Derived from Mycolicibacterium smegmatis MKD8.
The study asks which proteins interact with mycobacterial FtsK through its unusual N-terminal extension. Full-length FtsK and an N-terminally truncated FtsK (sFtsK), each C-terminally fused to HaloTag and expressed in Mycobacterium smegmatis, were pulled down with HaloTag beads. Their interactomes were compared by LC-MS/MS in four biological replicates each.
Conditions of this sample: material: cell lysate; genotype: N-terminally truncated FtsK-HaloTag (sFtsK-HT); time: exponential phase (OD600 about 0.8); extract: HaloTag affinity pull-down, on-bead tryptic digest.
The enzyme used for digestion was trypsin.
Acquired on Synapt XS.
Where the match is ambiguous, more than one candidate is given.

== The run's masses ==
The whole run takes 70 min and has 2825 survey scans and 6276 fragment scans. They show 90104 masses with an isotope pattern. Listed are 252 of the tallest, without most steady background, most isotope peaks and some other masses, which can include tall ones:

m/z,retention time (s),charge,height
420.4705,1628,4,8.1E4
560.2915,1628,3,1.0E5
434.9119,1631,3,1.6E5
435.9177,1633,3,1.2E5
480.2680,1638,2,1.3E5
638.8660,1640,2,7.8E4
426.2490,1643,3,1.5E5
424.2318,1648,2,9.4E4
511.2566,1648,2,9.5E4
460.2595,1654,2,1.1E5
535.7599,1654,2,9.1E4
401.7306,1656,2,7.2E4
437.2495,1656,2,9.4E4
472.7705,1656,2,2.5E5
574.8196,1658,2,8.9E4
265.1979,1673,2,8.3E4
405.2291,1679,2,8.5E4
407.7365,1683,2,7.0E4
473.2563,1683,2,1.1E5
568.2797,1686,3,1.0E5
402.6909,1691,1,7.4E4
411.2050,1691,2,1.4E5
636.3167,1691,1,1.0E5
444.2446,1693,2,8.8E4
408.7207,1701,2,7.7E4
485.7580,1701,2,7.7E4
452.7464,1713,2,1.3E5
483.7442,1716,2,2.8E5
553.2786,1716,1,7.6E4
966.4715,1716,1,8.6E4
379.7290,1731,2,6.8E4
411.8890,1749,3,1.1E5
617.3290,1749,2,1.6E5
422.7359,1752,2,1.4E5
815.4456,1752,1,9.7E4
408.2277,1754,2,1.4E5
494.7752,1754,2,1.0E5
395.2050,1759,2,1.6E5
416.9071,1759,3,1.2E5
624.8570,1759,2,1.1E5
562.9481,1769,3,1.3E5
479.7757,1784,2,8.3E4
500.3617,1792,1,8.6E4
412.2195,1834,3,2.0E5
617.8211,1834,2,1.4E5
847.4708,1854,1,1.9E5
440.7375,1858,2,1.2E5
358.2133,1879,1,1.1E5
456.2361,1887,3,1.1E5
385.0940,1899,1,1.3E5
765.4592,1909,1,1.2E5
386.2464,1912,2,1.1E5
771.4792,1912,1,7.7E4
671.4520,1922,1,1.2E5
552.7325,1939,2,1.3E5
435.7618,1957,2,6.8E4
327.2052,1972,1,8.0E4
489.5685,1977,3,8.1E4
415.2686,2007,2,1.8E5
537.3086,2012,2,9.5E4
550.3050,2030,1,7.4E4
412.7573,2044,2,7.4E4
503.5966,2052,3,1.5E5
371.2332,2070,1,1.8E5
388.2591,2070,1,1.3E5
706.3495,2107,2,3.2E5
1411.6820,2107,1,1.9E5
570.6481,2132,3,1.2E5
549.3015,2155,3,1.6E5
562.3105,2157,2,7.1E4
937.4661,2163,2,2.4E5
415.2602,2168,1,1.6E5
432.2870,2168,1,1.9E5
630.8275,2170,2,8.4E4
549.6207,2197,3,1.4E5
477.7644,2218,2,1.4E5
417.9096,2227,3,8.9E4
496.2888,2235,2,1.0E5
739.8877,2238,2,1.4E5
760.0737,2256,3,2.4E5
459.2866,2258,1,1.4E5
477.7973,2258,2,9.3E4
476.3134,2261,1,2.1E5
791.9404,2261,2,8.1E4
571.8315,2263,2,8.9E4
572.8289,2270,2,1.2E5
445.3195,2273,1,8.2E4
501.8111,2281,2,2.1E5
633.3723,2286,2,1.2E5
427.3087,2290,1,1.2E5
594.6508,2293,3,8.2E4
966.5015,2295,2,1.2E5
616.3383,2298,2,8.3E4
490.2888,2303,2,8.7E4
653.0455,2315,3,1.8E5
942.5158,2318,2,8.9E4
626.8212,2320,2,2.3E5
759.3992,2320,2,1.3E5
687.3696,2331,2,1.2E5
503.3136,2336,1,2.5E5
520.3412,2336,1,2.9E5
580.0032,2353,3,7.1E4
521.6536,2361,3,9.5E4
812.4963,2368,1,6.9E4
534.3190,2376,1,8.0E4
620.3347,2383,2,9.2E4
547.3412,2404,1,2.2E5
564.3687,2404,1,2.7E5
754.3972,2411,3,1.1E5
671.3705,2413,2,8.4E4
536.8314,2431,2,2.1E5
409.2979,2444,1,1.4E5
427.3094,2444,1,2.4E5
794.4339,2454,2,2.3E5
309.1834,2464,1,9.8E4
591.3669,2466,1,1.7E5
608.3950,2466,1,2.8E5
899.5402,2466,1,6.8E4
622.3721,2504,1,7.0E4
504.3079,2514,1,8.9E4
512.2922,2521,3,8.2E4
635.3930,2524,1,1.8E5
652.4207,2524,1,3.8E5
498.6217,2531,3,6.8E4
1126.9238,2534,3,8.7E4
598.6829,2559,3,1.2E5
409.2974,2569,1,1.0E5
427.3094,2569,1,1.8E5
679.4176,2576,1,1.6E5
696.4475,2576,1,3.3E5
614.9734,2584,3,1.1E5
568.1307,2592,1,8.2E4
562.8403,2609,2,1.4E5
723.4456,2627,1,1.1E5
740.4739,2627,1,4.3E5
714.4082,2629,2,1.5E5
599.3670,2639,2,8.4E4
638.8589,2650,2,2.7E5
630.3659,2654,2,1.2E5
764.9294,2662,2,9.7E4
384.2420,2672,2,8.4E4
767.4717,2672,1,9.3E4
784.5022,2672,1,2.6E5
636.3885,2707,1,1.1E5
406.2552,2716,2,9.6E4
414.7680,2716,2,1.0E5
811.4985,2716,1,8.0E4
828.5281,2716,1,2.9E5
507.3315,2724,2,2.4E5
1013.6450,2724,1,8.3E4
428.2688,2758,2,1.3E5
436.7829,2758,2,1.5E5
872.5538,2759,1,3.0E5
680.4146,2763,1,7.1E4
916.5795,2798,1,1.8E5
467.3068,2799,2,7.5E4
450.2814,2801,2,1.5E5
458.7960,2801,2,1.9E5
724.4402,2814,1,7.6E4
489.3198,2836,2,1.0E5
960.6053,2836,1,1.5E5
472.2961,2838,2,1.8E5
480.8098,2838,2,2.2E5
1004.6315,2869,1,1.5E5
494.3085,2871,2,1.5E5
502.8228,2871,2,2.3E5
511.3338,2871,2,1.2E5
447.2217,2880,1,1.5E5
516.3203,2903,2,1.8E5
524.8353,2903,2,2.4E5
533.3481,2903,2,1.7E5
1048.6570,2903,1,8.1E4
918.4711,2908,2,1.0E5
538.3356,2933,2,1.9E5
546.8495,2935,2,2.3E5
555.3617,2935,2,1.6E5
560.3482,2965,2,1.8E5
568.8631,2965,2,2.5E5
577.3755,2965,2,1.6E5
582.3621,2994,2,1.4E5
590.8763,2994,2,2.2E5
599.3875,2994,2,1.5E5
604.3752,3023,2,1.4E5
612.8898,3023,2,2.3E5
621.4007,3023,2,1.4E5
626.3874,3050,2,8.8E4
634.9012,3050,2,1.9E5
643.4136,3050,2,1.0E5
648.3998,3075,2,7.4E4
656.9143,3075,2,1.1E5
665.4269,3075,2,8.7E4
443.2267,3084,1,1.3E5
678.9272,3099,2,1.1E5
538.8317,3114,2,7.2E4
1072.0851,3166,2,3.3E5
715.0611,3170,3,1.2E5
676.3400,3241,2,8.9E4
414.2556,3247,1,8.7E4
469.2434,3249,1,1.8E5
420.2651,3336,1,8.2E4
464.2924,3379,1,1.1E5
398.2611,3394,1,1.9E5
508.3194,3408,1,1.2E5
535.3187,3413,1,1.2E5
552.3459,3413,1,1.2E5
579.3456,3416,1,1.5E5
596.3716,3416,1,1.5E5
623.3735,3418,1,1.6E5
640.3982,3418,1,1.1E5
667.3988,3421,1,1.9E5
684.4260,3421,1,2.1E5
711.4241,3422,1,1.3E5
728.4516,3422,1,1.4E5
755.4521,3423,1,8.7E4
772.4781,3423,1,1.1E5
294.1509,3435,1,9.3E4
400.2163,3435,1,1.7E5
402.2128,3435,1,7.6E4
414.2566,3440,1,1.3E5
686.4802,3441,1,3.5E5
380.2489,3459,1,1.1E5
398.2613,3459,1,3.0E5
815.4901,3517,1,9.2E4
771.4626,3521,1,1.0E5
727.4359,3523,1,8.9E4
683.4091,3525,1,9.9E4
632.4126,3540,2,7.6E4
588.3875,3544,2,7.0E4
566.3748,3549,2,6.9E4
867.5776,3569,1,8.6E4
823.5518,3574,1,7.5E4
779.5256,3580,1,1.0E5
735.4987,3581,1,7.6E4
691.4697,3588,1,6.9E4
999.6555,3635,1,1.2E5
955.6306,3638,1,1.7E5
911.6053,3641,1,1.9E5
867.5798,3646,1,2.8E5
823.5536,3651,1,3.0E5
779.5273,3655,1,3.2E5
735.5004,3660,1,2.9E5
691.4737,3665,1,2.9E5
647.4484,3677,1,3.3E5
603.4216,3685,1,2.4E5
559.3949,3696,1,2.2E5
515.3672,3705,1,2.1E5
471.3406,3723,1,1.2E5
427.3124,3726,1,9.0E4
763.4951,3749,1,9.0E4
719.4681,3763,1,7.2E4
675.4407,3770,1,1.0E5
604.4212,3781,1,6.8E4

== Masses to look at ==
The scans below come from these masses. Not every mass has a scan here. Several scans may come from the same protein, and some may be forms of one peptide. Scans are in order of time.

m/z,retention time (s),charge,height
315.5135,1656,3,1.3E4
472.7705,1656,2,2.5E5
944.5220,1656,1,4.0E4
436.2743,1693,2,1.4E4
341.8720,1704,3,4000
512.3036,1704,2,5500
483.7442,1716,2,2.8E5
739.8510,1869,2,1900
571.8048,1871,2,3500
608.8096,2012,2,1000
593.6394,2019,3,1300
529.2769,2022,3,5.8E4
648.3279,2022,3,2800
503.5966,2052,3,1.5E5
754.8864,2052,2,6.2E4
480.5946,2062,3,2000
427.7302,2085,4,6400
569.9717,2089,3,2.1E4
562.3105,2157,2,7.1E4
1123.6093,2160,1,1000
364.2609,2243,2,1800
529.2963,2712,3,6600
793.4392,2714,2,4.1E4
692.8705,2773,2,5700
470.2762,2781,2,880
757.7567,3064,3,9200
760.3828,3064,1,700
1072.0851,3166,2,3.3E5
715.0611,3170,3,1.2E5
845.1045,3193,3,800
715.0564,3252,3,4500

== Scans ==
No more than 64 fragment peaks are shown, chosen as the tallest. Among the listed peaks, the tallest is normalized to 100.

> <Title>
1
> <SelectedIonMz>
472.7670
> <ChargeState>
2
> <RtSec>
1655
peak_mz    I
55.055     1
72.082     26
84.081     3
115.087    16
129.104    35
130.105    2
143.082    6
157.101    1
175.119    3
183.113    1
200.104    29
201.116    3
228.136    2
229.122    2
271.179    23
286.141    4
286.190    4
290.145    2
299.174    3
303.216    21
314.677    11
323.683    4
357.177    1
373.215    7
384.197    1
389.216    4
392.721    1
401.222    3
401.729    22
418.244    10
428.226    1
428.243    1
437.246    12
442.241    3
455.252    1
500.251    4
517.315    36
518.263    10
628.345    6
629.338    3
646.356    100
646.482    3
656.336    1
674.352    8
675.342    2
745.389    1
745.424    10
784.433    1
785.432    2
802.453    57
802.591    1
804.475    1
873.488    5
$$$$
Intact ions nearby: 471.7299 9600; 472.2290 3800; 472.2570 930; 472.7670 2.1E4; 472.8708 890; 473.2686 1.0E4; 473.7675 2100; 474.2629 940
Proposed peptide: AAGVEVDRK
Confidence: very strong, 99%
Other candidates: nothing close
Marked peaks:
immonium V	72.082
immonium K-NH3	84.081
a2	115.087
y1-H2O	129.104
y1-H2O isotope	130.105
b2	143.082
b3	200.104
internal AGV	228.136
internal VE	229.122
a4	271.179
internal GVE	286.141
y2-NH3	286.190
b4	299.174
y2	303.216
y5-H2O 2+	314.677
y5 2+	323.683
internal AGVE	357.177
y6 2+	373.215
y7-H2O 2+	392.721
y3-NH3	401.222
y7 2+	401.729
y3	418.244
b5	428.226
y8-H2O 2+	428.243
y8 2+	437.246
internal EVDR	500.251
y4	517.315
y5-H2O	628.345
y5-NH3	629.338
y5	646.356
y6	745.424
y7-H2O	784.433
y7-NH3	785.432
y7	802.453
y8	873.488

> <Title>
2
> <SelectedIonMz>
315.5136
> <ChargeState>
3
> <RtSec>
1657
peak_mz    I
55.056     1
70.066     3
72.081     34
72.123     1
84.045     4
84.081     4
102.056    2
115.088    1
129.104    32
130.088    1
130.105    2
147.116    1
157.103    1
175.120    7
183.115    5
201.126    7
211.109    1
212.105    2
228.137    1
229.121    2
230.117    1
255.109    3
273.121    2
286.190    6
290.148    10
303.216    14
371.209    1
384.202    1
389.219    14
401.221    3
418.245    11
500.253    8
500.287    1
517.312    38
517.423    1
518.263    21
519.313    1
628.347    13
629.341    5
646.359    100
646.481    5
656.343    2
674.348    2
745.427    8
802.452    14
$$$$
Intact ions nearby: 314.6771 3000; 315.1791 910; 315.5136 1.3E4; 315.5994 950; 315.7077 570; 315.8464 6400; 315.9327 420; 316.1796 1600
The same neutral mass as scan 1, in a different charge state and at about the same time. Recurring here: that scan's y2, y3, y4, y5, y6 and y7.
Proposed peptide: AAGVEVDRK
Confidence: very strong, 99%
Other candidates: nothing close
Marked peaks:
immonium V	72.081
immonium E-H2O	84.045
immonium K-NH3	84.081
immonium E	102.056
a2	115.088
y1-H2O	129.104
y1-NH3	130.088
y1	147.116
internal VE-CO	201.126
internal VE-H2O	211.109
internal AGV	228.137
internal VE	229.121
y2-NH3	286.190
y2	303.216
internal VDR	371.209
y3-NH3	401.221
y3	418.245
internal EVDR	500.253
y4-NH3	500.287
y4	517.312
y5-H2O	628.347
y5	646.359
y6	745.427
y7	802.452

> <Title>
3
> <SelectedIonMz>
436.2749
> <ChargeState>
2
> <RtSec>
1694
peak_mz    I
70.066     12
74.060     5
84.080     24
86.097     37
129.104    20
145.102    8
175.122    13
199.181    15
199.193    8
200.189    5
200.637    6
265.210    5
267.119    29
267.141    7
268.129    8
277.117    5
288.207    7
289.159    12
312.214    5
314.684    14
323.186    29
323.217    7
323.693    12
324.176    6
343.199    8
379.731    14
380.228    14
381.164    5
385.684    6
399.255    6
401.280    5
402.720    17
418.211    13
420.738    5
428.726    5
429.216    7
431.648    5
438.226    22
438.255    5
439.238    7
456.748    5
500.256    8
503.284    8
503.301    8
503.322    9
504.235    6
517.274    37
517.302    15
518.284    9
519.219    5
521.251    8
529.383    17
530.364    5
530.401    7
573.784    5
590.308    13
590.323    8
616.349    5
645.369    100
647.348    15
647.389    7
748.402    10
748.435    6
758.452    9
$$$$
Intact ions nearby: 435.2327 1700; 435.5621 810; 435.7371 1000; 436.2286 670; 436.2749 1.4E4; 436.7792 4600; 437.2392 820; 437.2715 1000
Proposed peptide: IIKVENR
Confidence: strong, 95%
Other candidates: nothing close
Marked peaks:
immonium K-NH3	84.080
immonium L/I	86.097
y1	175.122
a2	199.181
y2	289.159
y5 2+	323.186
y6 2+	379.731
y3	418.211
y4-NH3	500.256
y4	517.274
y5	645.369
y6	758.452

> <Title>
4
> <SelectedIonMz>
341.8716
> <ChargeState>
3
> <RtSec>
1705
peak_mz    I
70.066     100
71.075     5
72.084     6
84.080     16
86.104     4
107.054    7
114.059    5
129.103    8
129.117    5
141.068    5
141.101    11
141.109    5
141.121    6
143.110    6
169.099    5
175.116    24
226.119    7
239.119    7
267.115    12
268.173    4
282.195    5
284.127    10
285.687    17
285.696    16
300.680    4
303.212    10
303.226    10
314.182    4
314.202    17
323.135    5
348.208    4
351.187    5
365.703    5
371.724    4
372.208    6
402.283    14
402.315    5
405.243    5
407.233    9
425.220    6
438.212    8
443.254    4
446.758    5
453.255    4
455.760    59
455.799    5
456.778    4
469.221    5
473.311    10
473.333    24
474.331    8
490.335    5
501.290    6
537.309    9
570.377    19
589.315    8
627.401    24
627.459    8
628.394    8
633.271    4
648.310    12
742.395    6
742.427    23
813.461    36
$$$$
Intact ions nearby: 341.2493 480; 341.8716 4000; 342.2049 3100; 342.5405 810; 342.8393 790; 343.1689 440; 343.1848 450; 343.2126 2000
Proposed peptide: LPADGPAVKR
Confidence: very strong, 99%
Other candidates: nothing close
Marked peaks:
immonium P	70.066
immonium K-NH3	84.080
internal PA	169.099
y1	175.116
internal GPA	226.119
internal PAD	284.127
y5 2+	285.687
y2	303.212
y6 2+	314.202
y3	402.283
y8 2+	407.233
y9-H2O 2+	446.758
y9 2+	455.760
y4	473.311
y5	570.377
y6	627.401
y7	742.427
y8	813.461

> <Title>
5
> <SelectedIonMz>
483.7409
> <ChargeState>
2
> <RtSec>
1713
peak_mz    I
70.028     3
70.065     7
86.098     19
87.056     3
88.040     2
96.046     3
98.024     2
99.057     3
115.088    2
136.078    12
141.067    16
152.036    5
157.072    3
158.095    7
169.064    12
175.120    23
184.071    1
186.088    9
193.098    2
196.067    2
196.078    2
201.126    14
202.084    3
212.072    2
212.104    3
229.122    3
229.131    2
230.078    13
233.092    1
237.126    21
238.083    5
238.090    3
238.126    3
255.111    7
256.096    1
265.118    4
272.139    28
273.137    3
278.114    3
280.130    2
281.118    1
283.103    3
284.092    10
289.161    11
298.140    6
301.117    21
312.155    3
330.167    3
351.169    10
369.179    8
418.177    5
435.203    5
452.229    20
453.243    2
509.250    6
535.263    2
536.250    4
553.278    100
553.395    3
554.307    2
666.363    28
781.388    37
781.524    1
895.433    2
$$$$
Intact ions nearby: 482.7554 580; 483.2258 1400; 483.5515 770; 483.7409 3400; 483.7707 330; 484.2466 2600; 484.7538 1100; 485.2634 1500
Proposed peptide: ANDITYNR
Confidence: very strong, 99%
Other candidates: nothing close
Marked peaks:
immonium L/I	86.098
immonium N	87.056
immonium D	88.040
immonium Y	136.078
a2	158.095
b2-NH3	169.064
y1	175.120
b2	186.088
internal DI-CO	201.126
internal ND-CO	202.084
internal DI	229.122
internal ND	230.078
internal TY-CO	237.126
internal TY	265.118
y2-NH3	272.139
internal YN	278.114
b3-H2O	283.103
b3-NH3	284.092
y2	289.161
b3	301.117
internal DIT-H2O	312.155
internal DIT	330.167
y3-NH3	435.203
y3	452.229
y4-H2O	535.263
y4-NH3	536.250
y4	553.278
y5	666.363
y6	781.388
y7	895.433

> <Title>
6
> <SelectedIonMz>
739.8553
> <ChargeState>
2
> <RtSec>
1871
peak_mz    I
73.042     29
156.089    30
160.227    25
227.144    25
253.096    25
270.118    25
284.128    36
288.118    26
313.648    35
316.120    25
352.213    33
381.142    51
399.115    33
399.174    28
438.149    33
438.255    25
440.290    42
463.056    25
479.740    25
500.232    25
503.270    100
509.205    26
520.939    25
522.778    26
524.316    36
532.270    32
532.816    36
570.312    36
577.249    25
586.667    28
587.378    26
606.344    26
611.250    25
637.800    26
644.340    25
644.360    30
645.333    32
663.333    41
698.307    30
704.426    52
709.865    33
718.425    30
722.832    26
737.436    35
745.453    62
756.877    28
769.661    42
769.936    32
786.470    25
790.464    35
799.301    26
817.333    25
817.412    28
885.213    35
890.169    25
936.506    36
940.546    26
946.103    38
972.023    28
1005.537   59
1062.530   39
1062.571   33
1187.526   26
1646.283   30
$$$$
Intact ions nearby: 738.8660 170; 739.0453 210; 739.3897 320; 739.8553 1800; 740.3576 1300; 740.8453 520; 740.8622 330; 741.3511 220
Proposed peptide: EGTEGPYTGNGGALR
Confidence: weak, 60%
Other candidates: nothing close
Marked peaks:
b3	288.118
y13-H2O 2+	637.800
y7	644.340
b8-H2O	817.333
y11	1062.530

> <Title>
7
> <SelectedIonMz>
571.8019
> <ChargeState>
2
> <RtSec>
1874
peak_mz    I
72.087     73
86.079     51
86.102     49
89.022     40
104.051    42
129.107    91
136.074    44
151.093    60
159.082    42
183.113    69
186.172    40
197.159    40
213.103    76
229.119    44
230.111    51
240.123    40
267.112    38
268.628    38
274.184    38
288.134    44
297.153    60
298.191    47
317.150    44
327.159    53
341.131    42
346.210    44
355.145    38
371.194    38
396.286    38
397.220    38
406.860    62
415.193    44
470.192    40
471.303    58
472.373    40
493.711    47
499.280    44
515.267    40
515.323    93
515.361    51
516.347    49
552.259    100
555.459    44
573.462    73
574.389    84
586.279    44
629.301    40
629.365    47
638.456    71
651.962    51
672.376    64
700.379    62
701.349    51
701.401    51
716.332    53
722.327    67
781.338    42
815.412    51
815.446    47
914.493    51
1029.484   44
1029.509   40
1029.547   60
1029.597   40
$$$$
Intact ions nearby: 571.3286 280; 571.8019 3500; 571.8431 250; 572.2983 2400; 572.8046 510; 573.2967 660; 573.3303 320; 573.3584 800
Proposed peptide: LDVDANPATAR
Confidence: weak, 45%
Other candidates: IDVDANPATAR [weak, 45%]
Marked peaks, taking the likeliest candidate:
b2	229.119
y7	700.379
y8	815.412
y10	1029.484

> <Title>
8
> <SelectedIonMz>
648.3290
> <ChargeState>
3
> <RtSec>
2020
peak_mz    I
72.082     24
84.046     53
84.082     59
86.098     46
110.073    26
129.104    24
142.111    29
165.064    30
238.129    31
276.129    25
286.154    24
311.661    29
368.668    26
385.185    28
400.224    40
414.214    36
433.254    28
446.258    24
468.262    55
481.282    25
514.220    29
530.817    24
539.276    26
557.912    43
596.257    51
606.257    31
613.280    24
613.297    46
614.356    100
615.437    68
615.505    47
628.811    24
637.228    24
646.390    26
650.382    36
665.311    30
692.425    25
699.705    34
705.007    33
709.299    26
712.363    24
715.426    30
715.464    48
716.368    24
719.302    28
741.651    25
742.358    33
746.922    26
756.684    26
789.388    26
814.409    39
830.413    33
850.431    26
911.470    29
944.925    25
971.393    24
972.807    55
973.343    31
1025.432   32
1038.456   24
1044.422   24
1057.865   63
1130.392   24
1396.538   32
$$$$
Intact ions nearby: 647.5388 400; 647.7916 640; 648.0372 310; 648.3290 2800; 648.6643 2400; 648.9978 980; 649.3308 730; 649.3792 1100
Proposed peptide: EKAEEQGLEVDTPAEVAK
Confidence: weak, 60%
Other candidates: nothing close
Marked peaks:
immonium V	72.082
immonium E-H2O	84.046
immonium K-NH3	84.082
immonium L/I	86.098
y1-H2O	129.104
y4	446.258
y6	614.356
b12 2+	665.311
y8	830.413
y9-H2O	911.470

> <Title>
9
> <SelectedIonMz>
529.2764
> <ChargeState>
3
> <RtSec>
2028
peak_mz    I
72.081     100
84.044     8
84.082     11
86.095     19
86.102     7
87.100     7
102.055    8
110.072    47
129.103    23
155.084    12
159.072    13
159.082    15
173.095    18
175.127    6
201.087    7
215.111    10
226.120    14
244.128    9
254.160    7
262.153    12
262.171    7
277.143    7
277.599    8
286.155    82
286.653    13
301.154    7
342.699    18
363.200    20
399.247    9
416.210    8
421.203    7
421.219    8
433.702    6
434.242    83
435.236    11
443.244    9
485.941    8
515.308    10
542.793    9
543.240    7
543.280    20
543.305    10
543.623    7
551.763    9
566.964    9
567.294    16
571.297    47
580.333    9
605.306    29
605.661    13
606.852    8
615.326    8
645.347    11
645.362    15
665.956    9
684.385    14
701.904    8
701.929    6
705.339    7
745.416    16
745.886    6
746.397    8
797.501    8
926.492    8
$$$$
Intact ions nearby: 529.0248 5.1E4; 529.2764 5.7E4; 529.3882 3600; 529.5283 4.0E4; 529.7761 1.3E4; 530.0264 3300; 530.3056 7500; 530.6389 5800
Proposed peptide: EAMLGRSRFSEFR
Confidence: very weak, 35%
Other candidates: nothing close
Marked peaks:
immonium E-H2O	84.044
immonium L/I	86.095
a1	102.055
a2	173.095
b2	201.087
y3 2+	226.120
y6 2+	421.219
y8 2+	542.793
y9 2+	571.297

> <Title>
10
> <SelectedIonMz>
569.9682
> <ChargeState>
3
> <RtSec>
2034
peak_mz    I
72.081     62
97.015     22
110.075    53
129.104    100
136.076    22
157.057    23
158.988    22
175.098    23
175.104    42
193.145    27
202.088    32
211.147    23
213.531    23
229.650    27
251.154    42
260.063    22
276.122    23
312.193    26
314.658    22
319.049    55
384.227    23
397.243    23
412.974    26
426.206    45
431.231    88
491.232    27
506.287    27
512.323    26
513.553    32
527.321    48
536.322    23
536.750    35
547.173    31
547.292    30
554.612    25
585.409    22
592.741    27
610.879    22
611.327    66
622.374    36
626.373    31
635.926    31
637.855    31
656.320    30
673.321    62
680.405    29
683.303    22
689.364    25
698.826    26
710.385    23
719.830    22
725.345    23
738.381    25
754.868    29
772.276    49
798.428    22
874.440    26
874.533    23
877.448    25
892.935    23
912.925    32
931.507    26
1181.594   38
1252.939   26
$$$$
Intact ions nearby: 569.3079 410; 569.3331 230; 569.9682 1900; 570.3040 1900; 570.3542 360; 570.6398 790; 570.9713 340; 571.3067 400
Proposed peptide: AKEQQLHSLTYAYR
Confidence: weak, 60%
Other candidates: nothing close
Marked peaks:
immonium Y	136.076
y5	673.321
y12 2+	754.868

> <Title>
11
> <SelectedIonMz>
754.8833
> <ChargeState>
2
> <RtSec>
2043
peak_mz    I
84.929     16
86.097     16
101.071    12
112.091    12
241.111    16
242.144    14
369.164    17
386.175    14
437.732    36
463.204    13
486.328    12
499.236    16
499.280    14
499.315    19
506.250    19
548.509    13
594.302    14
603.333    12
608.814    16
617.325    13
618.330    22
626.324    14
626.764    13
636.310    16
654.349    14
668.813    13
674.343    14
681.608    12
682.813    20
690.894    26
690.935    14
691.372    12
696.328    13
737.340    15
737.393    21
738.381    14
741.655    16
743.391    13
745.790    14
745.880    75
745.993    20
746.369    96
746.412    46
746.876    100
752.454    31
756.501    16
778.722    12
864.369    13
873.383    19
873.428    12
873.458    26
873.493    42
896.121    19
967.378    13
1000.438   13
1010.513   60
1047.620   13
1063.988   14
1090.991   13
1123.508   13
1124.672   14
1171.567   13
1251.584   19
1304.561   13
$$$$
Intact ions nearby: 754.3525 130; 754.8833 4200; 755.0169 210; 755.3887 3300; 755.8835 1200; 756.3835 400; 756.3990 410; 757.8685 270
Proposed peptide: EQQLHSLTYAYR
Confidence: strong, 90%
Other candidates: nothing close
Marked peaks:
immonium L/I	86.097
immonium Q	101.071
y10-H2O 2+	617.325
y10 2+	626.324
b5	636.310
parent-H2O 2+	745.880
parent-NH3 2+	746.369
parent-NH3 2+ isotope	746.876
y7	873.458
y8	1010.513
b10	1171.567

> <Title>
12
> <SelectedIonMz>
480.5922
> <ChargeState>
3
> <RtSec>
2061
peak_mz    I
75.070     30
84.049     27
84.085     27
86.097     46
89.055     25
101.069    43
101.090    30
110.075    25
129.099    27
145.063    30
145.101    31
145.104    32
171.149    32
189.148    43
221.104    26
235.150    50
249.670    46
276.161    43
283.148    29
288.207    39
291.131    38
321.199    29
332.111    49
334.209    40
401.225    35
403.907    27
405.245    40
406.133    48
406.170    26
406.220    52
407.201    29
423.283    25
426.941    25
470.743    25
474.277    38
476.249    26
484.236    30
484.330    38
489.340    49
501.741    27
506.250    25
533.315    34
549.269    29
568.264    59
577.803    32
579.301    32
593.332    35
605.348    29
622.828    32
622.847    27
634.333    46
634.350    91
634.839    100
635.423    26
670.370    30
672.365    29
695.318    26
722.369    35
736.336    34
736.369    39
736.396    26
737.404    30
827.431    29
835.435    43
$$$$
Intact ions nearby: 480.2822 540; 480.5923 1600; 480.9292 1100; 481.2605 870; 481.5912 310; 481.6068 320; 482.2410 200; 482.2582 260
Proposed peptide: TAIGYVVSDKMQK
Confidence: strong, 90%
Other candidates: nothing close
Marked peaks:
immonium L/I	86.097
y3	406.220
y10 2+	577.803
y11 2+	634.333
y6	736.369
y7	835.435

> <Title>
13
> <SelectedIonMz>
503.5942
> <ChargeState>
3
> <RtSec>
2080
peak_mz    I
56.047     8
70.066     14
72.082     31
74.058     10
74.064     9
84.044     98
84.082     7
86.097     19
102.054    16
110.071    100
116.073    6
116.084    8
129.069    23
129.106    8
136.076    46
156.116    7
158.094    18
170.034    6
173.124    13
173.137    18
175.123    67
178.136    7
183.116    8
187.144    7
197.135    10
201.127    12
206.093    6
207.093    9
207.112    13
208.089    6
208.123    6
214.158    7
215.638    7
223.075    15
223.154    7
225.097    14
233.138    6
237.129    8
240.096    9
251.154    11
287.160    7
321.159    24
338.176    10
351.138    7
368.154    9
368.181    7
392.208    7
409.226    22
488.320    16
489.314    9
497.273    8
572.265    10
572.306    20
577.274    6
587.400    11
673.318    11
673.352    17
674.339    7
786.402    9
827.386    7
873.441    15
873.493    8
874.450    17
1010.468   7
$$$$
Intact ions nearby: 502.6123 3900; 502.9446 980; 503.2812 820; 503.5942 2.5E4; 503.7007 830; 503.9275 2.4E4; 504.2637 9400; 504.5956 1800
Proposed peptide: EQQLHSLTYAYR
Confidence: strong, 90%
Other candidates: nothing close
Marked peaks:
immonium T	74.058
immonium E-H2O	84.044
immonium L/I	86.097
a1	102.054
immonium H	110.071
immonium Y	136.076
y1-NH3	158.094
b2-H2O	240.096
y2-NH3	321.159
y2	338.176
b3-H2O	368.154
y4	572.265
b10-H2O 2+	577.274
y5	673.318
y6	786.402
y7	873.441
y7 isotope	874.450

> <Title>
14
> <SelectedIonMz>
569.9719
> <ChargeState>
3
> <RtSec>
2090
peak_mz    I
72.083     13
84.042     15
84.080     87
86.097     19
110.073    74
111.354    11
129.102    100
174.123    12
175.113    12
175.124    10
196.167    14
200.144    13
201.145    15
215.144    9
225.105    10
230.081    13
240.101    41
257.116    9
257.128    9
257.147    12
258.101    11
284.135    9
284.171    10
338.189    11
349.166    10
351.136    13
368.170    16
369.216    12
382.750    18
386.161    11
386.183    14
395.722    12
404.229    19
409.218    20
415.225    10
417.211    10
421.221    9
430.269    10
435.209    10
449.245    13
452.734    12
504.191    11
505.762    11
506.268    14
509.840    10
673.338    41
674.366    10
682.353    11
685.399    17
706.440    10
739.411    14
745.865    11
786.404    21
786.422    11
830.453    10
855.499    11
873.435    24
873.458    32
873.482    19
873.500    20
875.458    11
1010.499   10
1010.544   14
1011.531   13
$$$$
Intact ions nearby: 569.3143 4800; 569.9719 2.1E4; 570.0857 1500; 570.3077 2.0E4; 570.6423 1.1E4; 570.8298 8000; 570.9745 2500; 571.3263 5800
Proposed peptide: AKEQQLHSLTYAYR
Confidence: strong, 90%
Other candidates: nothing close
Marked peaks:
immonium L/I	86.097
immonium H	110.073
y1	175.124
b2	200.144
y2	338.189
y3	409.218
internal LTYA	449.245
b8-H2O 2+	452.734
y8 2+	505.762
y8 2+ isotope	506.268
y5	673.338
y12-H2O 2+	745.865
y6	786.422
y7	873.435
y8	1010.499

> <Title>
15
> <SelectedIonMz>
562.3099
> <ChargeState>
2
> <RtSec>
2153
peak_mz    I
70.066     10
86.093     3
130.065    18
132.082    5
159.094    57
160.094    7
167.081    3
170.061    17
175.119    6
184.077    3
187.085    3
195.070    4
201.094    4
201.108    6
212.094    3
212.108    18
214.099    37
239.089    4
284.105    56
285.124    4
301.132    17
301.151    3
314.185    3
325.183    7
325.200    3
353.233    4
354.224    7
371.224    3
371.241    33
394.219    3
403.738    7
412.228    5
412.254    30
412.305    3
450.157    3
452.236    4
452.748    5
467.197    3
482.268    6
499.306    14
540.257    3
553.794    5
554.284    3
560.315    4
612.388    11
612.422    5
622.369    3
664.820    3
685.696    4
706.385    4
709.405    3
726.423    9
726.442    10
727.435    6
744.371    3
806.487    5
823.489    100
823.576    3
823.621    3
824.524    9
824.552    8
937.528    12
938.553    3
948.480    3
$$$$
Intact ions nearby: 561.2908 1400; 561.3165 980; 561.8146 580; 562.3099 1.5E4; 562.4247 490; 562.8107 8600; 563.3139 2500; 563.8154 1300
Proposed peptide: WNPNIQPVR
Confidence: very strong, 99%
Other candidates: nothing close
Marked peaks:
immonium P	70.066
immonium W	159.094
y1	175.119
b2-NH3	284.105
b2	301.132
y3-H2O	353.233
y3	371.241
y7-NH3 2+	403.738
y4-NH3	482.268
y4	499.306
parent-NH3 2+	553.794
y5	612.388
y6-NH3	709.405
y6	726.423
y7	823.489
y8	937.528

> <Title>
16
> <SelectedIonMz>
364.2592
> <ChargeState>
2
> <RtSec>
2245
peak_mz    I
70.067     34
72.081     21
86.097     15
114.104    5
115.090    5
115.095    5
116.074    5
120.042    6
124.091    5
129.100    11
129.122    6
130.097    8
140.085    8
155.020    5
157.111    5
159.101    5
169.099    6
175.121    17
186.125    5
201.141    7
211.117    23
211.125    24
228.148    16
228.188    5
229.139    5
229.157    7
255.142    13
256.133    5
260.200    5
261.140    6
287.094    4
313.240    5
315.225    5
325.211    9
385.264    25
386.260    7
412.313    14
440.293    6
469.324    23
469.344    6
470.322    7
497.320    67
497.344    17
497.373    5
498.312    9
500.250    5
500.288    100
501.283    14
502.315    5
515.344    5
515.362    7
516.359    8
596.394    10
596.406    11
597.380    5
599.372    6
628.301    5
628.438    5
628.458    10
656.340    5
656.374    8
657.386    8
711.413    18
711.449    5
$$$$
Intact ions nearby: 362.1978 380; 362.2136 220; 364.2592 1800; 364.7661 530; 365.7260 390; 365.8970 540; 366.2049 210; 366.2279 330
Proposed peptide: VIGVVLK
Confidence: weak, 45%
Other candidates: nothing close
Marked peaks:
immonium V	72.081
immonium L/I	86.097
y2	260.200
y5	515.362
y6	628.438

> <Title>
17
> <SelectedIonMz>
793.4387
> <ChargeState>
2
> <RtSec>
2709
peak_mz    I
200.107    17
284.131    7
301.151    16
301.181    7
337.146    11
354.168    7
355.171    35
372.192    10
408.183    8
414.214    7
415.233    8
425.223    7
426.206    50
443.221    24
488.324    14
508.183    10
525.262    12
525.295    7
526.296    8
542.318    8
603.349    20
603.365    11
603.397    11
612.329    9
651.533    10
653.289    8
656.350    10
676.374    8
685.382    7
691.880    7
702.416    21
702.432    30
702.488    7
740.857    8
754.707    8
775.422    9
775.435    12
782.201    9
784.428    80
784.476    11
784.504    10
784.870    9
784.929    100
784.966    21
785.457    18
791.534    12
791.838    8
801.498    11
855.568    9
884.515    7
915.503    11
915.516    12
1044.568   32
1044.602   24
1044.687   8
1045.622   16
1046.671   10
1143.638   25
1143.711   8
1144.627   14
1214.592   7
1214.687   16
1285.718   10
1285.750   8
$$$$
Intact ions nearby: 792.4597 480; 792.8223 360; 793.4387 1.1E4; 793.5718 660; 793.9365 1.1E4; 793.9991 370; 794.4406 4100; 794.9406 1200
Proposed peptide: QATAAVENVVDTIVR
Confidence: very strong, 99%
Other candidates: nothing close
Marked peaks:
b2	200.107
b3-NH3	284.131
b3	301.151
b4	372.192
a5	415.233
b5-H2O	425.223
b5-NH3	426.206
b5	443.221
y4	488.324
b6-NH3	525.262
y5	603.349
y6-NH3	685.382
y6	702.416
parent-H2O 2+	784.428
y7-NH3	784.476
parent-NH3 2+	784.929
y7	801.498
y8	915.516
y9	1044.568
y10	1143.638
y11	1214.687
y12	1285.718

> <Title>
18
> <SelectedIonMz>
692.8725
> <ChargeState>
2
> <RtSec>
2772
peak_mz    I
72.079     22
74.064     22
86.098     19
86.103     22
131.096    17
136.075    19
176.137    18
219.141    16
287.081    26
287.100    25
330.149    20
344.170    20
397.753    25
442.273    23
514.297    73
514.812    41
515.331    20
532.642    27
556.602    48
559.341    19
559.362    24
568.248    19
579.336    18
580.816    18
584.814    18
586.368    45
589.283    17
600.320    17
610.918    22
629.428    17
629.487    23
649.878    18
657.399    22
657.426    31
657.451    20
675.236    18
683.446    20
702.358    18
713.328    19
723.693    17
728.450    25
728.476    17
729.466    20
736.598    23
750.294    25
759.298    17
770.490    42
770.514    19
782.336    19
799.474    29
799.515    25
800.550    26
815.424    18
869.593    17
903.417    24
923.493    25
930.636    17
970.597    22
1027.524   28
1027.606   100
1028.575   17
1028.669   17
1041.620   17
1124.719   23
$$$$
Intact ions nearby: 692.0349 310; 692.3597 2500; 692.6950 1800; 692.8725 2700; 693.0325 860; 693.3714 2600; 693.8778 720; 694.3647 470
Proposed peptide: GDNAPMAVIELVR
Confidence: strong, 90%
Other candidates: nothing close
Marked peaks:
immonium V	72.079
immonium L/I	86.098
b3	287.100
y9 2+	514.297
y6	728.476
y7	799.515
y9	1027.606

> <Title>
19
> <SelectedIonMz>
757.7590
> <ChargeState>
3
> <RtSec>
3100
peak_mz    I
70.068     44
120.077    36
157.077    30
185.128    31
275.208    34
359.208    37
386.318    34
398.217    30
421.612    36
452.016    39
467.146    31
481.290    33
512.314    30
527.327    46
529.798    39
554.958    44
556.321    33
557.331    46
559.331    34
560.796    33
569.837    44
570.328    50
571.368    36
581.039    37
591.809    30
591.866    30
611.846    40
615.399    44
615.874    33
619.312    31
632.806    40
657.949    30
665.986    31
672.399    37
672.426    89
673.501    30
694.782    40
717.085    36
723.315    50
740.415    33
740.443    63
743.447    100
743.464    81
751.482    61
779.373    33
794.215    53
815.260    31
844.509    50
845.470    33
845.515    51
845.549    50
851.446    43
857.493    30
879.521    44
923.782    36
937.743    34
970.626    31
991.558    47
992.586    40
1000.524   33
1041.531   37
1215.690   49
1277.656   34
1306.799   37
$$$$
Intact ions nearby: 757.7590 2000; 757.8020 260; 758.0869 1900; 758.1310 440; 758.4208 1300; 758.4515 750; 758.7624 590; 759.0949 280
Proposed peptide: KNLAELAVSDPAAFTALVDVAR
Confidence: weak, 60%
Other candidates: nothing close
Marked peaks:
immonium P	70.068
b5	556.321
y5	559.331
b11-H2O 2+	560.796
y6	672.399
b7	740.443
y7	743.447
y8	844.509
y8 isotope	845.515
y9	991.558

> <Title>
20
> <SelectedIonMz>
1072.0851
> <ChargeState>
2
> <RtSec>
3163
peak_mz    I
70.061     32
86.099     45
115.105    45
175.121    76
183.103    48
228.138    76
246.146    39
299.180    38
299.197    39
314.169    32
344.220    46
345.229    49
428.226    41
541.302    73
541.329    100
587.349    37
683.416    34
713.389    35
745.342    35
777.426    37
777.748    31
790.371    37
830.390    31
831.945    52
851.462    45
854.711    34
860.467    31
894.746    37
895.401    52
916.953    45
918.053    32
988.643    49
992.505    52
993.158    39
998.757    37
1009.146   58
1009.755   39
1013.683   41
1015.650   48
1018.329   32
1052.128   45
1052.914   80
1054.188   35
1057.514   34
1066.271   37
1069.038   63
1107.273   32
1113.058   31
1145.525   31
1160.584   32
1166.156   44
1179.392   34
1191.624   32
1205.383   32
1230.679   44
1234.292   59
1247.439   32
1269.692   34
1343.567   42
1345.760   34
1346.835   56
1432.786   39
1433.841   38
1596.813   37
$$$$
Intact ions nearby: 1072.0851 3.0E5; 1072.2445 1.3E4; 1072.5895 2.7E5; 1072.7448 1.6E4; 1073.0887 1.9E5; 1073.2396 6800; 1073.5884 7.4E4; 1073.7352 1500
Proposed peptide: NLAELAVSDPAAFTALVDVAR
Confidence: strong, 90%
Other candidates: nothing close
Marked peaks:
immonium L/I	86.099
y1	175.121
b2	228.138
b3	299.180
y3	345.229
b4	428.226
b5	541.302
b10-H2O	992.505
y12	1230.679

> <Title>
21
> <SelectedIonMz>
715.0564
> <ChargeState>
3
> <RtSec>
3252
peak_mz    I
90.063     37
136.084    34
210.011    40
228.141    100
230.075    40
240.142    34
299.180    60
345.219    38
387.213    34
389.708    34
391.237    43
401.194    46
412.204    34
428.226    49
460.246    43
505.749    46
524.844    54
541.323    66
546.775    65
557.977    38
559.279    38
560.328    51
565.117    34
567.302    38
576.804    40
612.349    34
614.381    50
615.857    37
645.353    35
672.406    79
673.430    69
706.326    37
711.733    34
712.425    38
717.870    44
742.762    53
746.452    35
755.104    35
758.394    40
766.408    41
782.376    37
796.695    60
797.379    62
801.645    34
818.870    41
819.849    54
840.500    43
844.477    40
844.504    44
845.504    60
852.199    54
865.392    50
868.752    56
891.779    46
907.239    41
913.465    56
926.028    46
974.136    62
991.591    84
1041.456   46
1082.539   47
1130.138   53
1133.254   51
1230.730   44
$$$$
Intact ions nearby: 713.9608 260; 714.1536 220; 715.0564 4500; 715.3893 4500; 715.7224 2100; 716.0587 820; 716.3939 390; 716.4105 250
Proposed peptide: NLAELAVSDPAAFTALVDVAR
Confidence: strong, 90%
Other candidates: nothing close
Marked peaks:
y3	345.219
y4	460.246
y12 2+	615.857
y6	672.406
y15 2+	766.408
y8	844.477
b9	913.465

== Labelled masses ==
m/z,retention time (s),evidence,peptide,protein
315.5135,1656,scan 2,AAGVEVDRK,rplT
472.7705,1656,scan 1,AAGVEVDRK,rplT
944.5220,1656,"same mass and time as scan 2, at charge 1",AAGVEVDRK,rplT
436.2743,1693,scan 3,IIKVENR,rplQ
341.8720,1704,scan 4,LPADGPAVKR,hup
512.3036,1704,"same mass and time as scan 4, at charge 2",LPADGPAVKR,hup
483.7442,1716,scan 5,ANDITYNR,rplT
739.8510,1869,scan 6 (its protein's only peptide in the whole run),EGTEGPYTGNGGALR (uncertain),"leuB, if the peptide is right (rests on one peptide)"
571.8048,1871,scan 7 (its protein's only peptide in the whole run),LDVDANPATAR (I or L uncertain),Thioredoxin (A0A2U9Q0Z3) (rests on one peptide)
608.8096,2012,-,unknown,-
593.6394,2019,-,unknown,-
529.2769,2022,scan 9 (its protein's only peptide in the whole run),EAMLGRSRFSEFR (only a guess),"Transcriptional regulatory protein (A0A2U9PU42), if the peptide is right (rests on one peptide)"
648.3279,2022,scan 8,EKAEEQGLEVDTPAEVAK (uncertain),"ilvC, if the peptide is right"
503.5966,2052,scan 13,EQQLHSLTYAYR,rplT
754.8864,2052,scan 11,EQQLHSLTYAYR,rplT
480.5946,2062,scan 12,TAIGYVVSDKMQK,rpsQ
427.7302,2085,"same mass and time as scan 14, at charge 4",AKEQQLHSLTYAYR,rplT
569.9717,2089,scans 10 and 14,AKEQQLHSLTYAYR,rplT
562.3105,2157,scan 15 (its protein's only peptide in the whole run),WNPNIQPVR,rpmB (rests on one peptide)
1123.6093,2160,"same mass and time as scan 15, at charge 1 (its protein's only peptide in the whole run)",WNPNIQPVR,rpmB (rests on one peptide)
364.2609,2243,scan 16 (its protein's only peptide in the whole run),VIGVVLK (only a guess),"Geranylgeranyl reductase (A0A2U9PNH2), if the peptide is right (rests on one peptide)"
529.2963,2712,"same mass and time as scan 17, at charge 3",QATAAVENVVDTIVR,hup
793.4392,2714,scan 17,QATAAVENVVDTIVR,hup
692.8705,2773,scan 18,GDNAPMAVIELVR,rplQ
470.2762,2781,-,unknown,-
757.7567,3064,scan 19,KNLAELAVSDPAAFTALVDVAR (uncertain),"rplT, if the peptide is right"
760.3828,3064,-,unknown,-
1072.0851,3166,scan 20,NLAELAVSDPAAFTALVDVAR,rplT
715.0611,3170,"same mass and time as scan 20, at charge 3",NLAELAVSDPAAFTALVDVAR,rplT
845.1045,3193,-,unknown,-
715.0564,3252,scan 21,NLAELAVSDPAAFTALVDVAR,rplT

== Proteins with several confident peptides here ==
- Scans 1, 2, 5, 11, 13, 14, 20 and 21: 5 peptides of Large ribosomal subunit protein bL20 (rplT, A0QYU6). These scans cover residues 35-48, 71-78 and 85-114 of its 129 residues. Scans 10 and 19 may belong here too.
- Scans 3 and 18: 2 peptides of Large ribosomal subunit protein bL17 (rplQ, A0QSL9). These scans cover residues 97-103 and 105-117 of its 199 residues.
- Scans 4 and 17: 2 peptides of DNA-binding protein HupB (hup, Q9ZHC5). These scans cover residues 20-34 and 95-104 of its 208 residues.